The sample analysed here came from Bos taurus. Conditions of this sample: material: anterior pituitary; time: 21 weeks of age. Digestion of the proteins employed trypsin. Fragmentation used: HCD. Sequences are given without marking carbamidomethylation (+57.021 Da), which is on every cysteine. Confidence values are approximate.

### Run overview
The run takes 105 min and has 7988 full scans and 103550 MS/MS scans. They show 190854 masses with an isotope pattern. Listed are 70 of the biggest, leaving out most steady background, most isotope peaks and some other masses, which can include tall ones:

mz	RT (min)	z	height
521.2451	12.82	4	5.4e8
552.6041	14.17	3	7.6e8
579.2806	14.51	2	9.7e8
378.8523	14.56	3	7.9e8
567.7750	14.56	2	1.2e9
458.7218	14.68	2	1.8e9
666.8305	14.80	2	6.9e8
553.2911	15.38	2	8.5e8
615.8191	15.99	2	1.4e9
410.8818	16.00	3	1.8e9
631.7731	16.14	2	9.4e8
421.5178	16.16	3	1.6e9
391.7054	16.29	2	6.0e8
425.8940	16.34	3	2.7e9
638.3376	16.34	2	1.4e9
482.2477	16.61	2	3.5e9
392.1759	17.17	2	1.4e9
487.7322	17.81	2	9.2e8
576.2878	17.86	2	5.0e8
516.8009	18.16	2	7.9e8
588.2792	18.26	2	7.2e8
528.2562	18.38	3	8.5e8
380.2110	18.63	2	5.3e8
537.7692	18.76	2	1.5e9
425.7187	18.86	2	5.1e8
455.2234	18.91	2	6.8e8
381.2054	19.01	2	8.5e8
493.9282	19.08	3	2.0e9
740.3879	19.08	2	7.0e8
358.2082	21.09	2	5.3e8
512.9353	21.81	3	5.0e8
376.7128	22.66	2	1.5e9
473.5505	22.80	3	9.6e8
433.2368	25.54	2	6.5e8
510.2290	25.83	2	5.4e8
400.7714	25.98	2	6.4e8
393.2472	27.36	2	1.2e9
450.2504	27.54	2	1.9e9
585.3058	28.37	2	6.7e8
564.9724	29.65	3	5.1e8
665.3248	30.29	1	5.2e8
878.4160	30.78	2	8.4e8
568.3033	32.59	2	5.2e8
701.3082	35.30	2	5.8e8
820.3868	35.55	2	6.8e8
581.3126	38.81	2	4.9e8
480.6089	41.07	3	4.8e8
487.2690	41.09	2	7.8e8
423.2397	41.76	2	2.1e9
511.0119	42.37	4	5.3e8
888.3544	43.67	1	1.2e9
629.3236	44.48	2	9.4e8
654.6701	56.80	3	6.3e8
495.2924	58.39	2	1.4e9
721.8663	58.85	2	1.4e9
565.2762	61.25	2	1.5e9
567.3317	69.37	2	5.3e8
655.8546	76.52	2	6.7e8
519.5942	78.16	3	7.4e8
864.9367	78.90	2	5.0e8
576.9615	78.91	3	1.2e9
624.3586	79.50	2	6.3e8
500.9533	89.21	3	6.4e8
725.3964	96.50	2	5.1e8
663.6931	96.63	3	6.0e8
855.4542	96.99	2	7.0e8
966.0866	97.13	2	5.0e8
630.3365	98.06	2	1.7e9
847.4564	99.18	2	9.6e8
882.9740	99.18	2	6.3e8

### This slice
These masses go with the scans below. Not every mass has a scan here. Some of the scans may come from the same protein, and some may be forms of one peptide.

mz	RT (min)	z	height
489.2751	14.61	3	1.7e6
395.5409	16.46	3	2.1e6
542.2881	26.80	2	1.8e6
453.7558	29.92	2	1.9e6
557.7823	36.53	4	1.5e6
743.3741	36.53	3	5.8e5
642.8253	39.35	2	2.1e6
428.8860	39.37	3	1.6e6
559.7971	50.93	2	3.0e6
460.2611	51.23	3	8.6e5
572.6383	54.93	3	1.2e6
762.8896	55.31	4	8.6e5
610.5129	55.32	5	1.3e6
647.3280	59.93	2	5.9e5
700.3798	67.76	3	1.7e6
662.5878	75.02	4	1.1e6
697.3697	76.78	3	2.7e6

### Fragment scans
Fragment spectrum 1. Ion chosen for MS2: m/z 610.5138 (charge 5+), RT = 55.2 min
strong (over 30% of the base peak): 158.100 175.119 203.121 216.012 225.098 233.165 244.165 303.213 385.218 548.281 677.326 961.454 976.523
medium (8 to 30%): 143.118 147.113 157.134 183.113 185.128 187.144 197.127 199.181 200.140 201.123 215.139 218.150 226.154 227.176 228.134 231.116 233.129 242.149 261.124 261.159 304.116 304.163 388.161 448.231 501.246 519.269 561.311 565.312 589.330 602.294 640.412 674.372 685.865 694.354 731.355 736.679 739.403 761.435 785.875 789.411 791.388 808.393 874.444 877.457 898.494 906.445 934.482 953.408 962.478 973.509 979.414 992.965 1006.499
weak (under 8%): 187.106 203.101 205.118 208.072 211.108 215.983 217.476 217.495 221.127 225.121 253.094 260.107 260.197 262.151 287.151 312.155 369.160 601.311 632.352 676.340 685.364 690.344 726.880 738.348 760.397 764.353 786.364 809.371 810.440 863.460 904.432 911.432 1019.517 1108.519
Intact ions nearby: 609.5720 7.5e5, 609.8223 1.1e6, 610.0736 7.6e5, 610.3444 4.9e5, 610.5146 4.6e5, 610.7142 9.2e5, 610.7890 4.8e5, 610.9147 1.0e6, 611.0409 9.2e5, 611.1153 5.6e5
Peptide call: RLDYESQTAHHDLLTEQIHSLTIEAK
How sure: 90%
Other possibilities: nothing close
Assigned peaks: 147.113 y1, 200.140 y2-H2O, 201.123 y2-NH3, 218.150 y2, 385.218 b3, 548.281 b4, 561.311 y10-H2O^2+, 677.326 b5, 685.364 y12^2+, 685.865 y12^2+ 13C, 761.435 y7, 764.353 b6, 898.494 y8

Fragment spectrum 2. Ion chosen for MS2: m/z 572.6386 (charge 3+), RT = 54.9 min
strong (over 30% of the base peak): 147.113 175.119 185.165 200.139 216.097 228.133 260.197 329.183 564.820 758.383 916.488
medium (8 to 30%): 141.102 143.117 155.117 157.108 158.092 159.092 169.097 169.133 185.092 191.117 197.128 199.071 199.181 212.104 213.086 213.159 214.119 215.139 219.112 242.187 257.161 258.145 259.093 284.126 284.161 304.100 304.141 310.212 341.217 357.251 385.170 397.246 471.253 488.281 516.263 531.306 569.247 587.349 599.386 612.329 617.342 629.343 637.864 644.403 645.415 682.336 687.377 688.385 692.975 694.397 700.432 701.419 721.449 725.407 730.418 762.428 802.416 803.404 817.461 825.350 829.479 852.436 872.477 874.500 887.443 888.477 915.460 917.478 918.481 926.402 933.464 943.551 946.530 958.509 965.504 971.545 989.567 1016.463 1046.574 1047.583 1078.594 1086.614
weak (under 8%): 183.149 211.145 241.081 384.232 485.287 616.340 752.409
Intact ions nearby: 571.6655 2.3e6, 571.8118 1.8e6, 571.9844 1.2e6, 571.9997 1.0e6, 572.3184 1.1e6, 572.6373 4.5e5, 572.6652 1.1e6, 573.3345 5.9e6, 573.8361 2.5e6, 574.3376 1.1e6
Peptide call: RVMELEEELVNVQK
How sure: 90%
Other possibilities: nothing close
Assigned peaks: 147.113 y1, 257.161 y2-H2O, 258.145 y2-NH3, 471.253 y4-NH3, 488.281 y4, 516.263 b4, 587.349 y5, 629.343 b5, 700.432 y6, 758.383 b6, 829.479 y7, 887.443 b7, 958.509 y8, 1016.463 b8
Further peaks fit a co-eluting peptide: RNIPMLFVR, charge 2, m/z 573.33; its peaks: 175.119 y1, 384.232 b3, 612.329 b5, 725.407 b6, 762.428 y6, 872.477 b7, 971.545 b8

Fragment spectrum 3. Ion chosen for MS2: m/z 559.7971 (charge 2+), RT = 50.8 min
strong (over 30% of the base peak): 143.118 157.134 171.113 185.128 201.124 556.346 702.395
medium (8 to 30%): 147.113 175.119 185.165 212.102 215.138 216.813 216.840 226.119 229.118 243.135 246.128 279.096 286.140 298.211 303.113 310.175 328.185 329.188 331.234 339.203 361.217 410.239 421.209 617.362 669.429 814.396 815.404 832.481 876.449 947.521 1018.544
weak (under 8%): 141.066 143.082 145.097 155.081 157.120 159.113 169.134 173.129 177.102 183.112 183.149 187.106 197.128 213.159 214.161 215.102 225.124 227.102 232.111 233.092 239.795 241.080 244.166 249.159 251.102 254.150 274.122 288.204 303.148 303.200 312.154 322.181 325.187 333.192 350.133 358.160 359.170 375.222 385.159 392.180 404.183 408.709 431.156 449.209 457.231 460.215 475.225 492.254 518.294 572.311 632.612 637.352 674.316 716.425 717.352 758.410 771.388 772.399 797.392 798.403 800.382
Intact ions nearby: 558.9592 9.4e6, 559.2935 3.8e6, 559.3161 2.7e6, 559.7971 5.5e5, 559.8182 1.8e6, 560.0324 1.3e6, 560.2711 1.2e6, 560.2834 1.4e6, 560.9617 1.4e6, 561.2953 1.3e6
Peptide call: ELCVVTELR
How sure: 90%
Other possibilities: nothing close
Assigned peaks: 175.119 y1, 215.138 a2, 225.124 b2-H2O, 243.135 b2, 288.204 y2, 385.159 b3-H2O, 518.294 y4, 617.362 y5, 716.425 y6, 876.449 y7

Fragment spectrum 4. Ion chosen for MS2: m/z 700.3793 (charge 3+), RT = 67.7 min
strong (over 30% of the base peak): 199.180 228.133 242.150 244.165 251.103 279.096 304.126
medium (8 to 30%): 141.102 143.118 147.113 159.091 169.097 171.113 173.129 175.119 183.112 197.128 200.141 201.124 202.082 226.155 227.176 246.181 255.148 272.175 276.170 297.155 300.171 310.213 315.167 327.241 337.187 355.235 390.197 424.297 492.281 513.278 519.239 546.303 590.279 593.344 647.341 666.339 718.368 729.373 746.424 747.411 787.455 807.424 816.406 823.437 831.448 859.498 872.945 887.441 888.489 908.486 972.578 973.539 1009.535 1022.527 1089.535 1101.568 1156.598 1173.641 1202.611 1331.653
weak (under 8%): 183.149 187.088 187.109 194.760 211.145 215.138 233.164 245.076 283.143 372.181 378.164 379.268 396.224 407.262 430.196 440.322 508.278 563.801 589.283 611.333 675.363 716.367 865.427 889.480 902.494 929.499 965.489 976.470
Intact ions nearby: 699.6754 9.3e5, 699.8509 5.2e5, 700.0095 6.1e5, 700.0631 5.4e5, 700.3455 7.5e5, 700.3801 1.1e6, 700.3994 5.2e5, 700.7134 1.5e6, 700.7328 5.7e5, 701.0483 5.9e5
Peptide call: GALLLNSVELEELKAENEK
How sure: 99%
Other possibilities: nothing close
Assigned peaks: 147.113 y1, 187.088 y3-NH3^2+, 242.150 b3, 297.155 int LNS-H2O, 315.167 int LNS, 327.241 a4, 355.235 b4, 372.181 y3-H2O, 390.197 y3, 519.239 y4, 590.279 y5, 666.339 y11^2+, 718.368 y6, 746.424 b14-H2O^2+, 816.406 y14^2+, 831.448 y7, 872.945 y15^2+, 929.499 y16^2+, 1089.535 y9, 1202.611 y10, 1331.653 y11
Further peaks fit a co-eluting peptide: RLSVVFGEHTLLVTVSGQR, charge 3, m/z 700.06; its peaks: 175.119 y1, 647.341 y6, 859.498 y8, 888.489 b8, 972.578 y9

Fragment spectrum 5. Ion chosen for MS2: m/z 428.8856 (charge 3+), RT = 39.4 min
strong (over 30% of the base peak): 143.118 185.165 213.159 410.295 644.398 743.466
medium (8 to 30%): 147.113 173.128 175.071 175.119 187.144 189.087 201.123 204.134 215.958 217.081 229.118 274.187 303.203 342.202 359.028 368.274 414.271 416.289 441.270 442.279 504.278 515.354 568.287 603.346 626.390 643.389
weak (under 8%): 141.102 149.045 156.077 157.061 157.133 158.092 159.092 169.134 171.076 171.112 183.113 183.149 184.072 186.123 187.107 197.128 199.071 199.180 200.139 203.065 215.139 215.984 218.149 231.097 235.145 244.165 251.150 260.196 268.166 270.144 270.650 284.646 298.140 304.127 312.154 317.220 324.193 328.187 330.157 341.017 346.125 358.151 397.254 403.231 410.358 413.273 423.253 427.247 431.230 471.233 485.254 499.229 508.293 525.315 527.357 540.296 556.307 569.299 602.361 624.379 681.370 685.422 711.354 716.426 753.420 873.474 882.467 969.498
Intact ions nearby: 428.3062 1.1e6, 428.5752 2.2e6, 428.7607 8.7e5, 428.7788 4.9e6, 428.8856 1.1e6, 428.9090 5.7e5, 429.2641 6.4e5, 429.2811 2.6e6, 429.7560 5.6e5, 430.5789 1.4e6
Peptide call: DSLSEEVQHLK
How sure: 90%
Other possibilities: nothing close
Assigned peaks: 147.113 y1, 175.071 a2, 203.065 b2, 260.196 y2, 298.140 b3-H2O, 397.254 y3, 485.254 y8^2+, 508.293 y4-NH3, 525.315 y4, 624.379 y5, 753.420 y6, 882.467 y7, 969.498 y8
Further peaks fit a co-eluting peptide: IVEVLVGK, charge 2, m/z 428.78; its peaks: 204.134 y2, 213.159 b2, 303.203 y3, 342.202 b3, 416.289 y4, 441.270 b4, 515.354 y5, 644.398 y6, 743.466 y7

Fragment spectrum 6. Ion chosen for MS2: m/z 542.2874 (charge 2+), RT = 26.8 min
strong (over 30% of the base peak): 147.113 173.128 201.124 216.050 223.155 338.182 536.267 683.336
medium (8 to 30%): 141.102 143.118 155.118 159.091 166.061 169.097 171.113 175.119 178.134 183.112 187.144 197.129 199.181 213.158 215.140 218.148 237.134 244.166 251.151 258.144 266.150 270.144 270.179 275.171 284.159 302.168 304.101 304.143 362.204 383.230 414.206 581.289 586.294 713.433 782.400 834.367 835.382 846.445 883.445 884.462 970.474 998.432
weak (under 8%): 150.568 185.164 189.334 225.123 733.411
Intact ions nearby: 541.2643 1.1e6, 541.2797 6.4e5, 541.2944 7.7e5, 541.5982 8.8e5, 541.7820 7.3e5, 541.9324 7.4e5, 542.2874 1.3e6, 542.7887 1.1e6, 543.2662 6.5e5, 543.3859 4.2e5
Peptide call: LSTVFSSSQK
How sure: 99%
Other possibilities: nothing close
Assigned peaks: 147.113 y1, 173.128 a2, 183.112 b2-H2O, 201.124 b2, 258.144 y2-NH3, 275.171 y2, 284.159 b3-H2O, 302.168 b3, 362.204 y3, 383.230 b4-H2O, 536.267 y5, 683.336 y6, 782.400 y7, 883.445 y8, 970.474 y9

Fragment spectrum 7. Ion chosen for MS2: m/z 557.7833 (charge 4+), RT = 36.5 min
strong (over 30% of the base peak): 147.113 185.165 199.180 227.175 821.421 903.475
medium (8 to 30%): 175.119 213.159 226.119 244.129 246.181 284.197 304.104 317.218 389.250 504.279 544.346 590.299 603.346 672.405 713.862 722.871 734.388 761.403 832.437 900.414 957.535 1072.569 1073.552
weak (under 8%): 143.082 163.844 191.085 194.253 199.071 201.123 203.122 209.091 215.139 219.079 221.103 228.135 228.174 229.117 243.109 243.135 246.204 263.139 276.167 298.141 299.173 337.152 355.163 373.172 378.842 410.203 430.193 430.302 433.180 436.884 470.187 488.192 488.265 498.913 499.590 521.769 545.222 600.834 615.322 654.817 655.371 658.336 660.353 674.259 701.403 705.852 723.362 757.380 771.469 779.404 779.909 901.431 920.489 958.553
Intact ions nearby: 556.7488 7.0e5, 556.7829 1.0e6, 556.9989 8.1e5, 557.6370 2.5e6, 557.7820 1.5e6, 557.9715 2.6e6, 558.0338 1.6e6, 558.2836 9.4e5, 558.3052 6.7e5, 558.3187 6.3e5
Peptide call: RTGEVDREVHEVSMVDITR
How sure: 99%
Other possibilities: nothing close
Assigned peaks: 175.119 y1, 244.129 y4-NH3^2+, 263.139 b5-H2O^2+, 276.167 y2, 389.250 y3, 436.884 b11^3+, 498.913 b13^3+, 504.279 y4, 521.769 b9^2+, 590.299 b10^2+, 603.346 y5, 654.817 b11^2+, 734.388 y6, 821.421 y7, 920.489 y8
Further peaks fit a co-eluting peptide: LVAATGELDVK, charge 2, m/z 558.32; its peaks: 147.113 y1, 213.159 b2, 246.181 y2, 284.197 b3, 660.353 y6, 761.403 y7, 832.437 y8, 903.475 y9

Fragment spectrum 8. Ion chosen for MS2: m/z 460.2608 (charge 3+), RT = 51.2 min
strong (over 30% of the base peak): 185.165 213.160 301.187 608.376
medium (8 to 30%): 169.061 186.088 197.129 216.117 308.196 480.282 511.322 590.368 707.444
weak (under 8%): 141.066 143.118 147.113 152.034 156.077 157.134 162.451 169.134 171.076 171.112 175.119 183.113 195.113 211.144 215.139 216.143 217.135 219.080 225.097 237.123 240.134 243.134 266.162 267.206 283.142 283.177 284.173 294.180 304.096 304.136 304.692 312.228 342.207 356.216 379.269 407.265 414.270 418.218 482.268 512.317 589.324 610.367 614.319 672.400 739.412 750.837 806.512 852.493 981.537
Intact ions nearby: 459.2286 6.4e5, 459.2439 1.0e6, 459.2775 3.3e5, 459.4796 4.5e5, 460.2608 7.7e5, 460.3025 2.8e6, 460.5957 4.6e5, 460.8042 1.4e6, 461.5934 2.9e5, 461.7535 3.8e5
Peptide call: GQVLELEVNLHK
How sure: 90%
Other possibilities: nothing close
Assigned peaks: 147.113 y1, 169.061 b2-NH3, 186.088 b2, 266.162 y2-H2O, 284.173 y2, 482.268 y8-H2O^2+, 610.367 y5, 739.412 y6, 852.493 y7, 981.537 y8
Further peaks fit a co-eluting peptide: IVVPPLPGK, charge 2, m/z 460.30; its peaks: 213.160 b2, 301.187 y3, 312.228 b3, 414.270 y4, 511.322 y5, 608.376 y6, 707.444 y7, 806.512 y8

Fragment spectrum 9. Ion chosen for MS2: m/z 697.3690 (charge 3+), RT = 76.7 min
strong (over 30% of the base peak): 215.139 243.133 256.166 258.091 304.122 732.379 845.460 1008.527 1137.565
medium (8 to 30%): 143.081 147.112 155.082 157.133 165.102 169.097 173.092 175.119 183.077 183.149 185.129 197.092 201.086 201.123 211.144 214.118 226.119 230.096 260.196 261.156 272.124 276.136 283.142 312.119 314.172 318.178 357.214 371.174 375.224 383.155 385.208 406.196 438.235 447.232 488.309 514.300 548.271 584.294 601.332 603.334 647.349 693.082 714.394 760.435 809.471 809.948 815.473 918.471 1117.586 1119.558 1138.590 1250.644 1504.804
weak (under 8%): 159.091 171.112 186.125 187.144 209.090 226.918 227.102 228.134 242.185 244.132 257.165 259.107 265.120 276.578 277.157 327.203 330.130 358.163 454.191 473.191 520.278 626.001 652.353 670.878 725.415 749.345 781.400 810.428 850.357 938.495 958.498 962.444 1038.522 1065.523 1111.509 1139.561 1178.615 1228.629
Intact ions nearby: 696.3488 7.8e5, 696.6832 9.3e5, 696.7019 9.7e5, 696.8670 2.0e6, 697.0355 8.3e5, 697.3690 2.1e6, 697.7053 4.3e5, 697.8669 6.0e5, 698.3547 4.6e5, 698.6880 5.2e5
Peptide call: unassigned

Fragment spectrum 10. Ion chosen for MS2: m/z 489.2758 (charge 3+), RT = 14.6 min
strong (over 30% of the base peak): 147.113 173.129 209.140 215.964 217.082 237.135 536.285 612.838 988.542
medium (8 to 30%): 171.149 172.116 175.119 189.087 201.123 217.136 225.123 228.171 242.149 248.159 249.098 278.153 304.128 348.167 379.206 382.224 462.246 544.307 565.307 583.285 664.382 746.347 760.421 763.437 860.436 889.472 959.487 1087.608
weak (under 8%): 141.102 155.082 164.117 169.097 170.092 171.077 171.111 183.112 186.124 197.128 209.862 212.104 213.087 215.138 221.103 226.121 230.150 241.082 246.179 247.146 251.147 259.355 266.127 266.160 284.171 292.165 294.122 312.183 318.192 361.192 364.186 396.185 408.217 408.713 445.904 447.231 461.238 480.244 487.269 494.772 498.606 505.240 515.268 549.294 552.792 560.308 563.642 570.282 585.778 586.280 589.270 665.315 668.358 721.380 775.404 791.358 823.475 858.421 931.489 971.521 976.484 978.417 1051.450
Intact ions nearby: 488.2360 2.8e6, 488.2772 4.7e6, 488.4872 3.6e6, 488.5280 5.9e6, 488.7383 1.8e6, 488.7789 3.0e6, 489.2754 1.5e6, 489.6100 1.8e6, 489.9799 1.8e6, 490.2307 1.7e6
Peptide call: IQHVVETVRQEK
How sure: 99%
Other possibilities: nothing close
Assigned peaks: 147.113 y1, 225.123 b2-NH3, 242.149 b2, 361.192 b3-H2O, 379.206 b3, 494.772 y8^2+, 544.307 y9^2+, 560.308 y4, 612.838 y10^2+, 668.358 y11-NH3^2+, 760.421 y6, 889.472 y7, 971.521 y8-NH3, 988.542 y8, 1087.608 y9

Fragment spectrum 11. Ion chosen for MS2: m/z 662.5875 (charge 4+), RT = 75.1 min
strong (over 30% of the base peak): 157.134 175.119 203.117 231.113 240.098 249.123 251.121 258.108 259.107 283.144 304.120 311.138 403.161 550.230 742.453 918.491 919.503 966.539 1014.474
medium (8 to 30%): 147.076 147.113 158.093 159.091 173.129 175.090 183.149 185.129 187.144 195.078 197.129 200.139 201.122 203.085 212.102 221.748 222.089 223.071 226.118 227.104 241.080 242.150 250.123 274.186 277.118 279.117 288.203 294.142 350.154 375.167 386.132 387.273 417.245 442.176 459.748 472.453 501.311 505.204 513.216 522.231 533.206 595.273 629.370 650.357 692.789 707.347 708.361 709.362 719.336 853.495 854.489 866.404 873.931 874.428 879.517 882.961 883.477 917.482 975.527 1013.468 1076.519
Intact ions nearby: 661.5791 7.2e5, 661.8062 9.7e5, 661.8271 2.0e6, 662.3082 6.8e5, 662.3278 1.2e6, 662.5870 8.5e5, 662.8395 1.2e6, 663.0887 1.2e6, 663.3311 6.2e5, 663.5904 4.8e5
Peptide call: EQYFMAIADKDQQLSHLQNLVR
How sure: 99%
Other possibilities: nothing close
Assigned peaks: 158.093 y1-NH3, 175.119 y1, 240.098 b2-H2O, 241.080 b2-NH3, 258.108 b2, 274.186 y2, 350.154 int FMA, 387.273 y3, 403.161 b3-H2O, 442.176 int YFM, 501.311 y4, 513.216 int YFMA, 550.230 b4-H2O, 629.370 y5, 650.357 y17^3+, 742.453 y6, 879.517 y7, 882.961 y15^2+, 966.539 y8

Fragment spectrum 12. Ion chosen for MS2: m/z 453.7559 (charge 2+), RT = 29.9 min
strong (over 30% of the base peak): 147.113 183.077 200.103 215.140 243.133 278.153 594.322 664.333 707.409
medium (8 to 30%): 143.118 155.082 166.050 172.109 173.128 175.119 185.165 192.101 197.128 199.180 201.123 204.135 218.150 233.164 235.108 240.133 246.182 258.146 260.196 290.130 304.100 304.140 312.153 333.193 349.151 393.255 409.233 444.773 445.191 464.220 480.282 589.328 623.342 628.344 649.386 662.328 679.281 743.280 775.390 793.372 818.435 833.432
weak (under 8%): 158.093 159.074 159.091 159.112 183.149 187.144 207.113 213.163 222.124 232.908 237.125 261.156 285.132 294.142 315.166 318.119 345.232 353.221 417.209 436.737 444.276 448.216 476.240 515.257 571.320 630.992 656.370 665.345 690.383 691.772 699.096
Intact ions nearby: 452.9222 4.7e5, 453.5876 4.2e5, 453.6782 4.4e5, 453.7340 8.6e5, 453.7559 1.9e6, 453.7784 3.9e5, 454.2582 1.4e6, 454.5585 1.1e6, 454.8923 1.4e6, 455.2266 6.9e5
Peptide call: AQLNSFVK
How sure: 99%
Other possibilities: nothing close
Assigned peaks: 147.113 y1, 172.109 a2, 183.077 b2-NH3, 200.103 b2, 246.182 y2, 315.166 int LNS, 349.151 int NSF, 409.233 y7-H2O^2+, 448.216 int NSFV, 480.282 y4, 594.322 y5, 690.383 y6-NH3, 707.409 y6, 818.435 y7-NH3

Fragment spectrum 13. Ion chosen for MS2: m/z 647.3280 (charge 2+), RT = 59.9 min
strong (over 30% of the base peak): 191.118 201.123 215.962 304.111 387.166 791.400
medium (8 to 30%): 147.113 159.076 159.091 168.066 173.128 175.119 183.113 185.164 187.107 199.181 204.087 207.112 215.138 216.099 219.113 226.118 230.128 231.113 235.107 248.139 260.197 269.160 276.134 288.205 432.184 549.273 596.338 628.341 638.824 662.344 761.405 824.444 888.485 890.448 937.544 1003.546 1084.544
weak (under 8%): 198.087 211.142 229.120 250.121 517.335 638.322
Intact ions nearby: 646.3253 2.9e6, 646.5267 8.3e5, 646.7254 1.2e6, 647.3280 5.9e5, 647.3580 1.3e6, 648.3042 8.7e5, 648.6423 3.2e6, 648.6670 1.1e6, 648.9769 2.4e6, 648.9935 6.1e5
Peptide call: QFQVELCELK
How sure: 99%
Other possibilities: nothing close
Assigned peaks: 147.113 y1, 248.139 a2, 260.197 y2, 276.134 b2, 387.166 b3-NH3, 549.273 y4, 638.322 p-H2O^2+, 638.824 p-NH3^2+, 662.344 y5, 791.400 y6, 890.448 y7

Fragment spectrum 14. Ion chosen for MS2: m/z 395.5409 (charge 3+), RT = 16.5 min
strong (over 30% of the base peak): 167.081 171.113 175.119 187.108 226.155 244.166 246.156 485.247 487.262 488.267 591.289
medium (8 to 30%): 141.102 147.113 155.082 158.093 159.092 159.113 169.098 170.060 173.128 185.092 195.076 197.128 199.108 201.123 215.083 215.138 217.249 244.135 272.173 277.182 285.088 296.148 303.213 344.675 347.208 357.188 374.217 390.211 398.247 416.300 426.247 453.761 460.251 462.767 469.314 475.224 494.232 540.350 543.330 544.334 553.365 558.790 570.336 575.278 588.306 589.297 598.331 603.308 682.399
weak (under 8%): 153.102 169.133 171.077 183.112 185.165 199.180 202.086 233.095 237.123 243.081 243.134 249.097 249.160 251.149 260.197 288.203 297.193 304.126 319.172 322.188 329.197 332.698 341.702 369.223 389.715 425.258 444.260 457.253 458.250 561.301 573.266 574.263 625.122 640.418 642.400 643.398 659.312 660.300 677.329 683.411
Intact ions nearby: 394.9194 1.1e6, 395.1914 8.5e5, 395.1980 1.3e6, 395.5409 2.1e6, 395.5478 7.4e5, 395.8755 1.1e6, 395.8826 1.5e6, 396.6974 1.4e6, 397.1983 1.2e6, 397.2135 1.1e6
Peptide call: EMELEHIRK
How sure: 90%
Other possibilities: nothing close
Assigned peaks: 147.113 y1, 233.095 a2, 243.081 b2-H2O, 277.182 y4^2+, 303.213 y2, 332.698 y5-H2O^2+, 341.702 y5^2+, 398.247 y6^2+, 416.300 y3, 453.761 y7-H2O^2+, 462.767 y7^2+, 553.365 y4, 682.399 y5

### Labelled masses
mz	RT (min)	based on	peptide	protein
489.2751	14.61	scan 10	IQHVVETVRQEK	GOLGB1
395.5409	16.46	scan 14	EMELEHIRK	GOLGB1
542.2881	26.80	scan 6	LSTVFSSSQK	GOLGB1
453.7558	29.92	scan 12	AQLNSFVK	GOLGB1
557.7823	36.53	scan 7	RTGEVDREVHEVSMVDITR	GOLGB1
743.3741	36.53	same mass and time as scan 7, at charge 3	RTGEVDREVHEVSMVDITR	GOLGB1
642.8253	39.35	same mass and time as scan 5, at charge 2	DSLSEEVQHLK	GOLGB1
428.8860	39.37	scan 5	DSLSEEVQHLK	GOLGB1
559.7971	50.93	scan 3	ELCVVTELR	GOLGB1
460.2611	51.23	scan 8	GQVLELEVNLHK	GOLGB1
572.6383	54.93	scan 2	RVMELEEELVNVQK	GOLGB1
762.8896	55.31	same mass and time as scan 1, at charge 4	RLDYESQTAHHDLLTEQIHSLTIEAK	GOLGB1
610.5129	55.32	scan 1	RLDYESQTAHHDLLTEQIHSLTIEAK	GOLGB1
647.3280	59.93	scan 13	QFQVELCELK	GOLGB1
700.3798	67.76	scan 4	GALLLNSVELEELKAENEK	GOLGB1
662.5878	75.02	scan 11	EQYFMAIADKDQQLSHLQNLVR	GOLGB1
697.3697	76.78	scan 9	not assigned	-

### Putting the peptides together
- Scans 1, 2, 3, 4, 5, 6, 7, 8, 10, 11, 12, 13 and 14: 13 peptides of Golgin B1 (GOLGB1, A0AAA9SMB5). These scans cover residues 492-510, 523-541, 701-712, 765-773, 791-816, 1080-1088, 1466-1475, 1642-1653, 1760-1770, 2467-2474, 2654-2677 and 2978-2999 of its 3273 residues.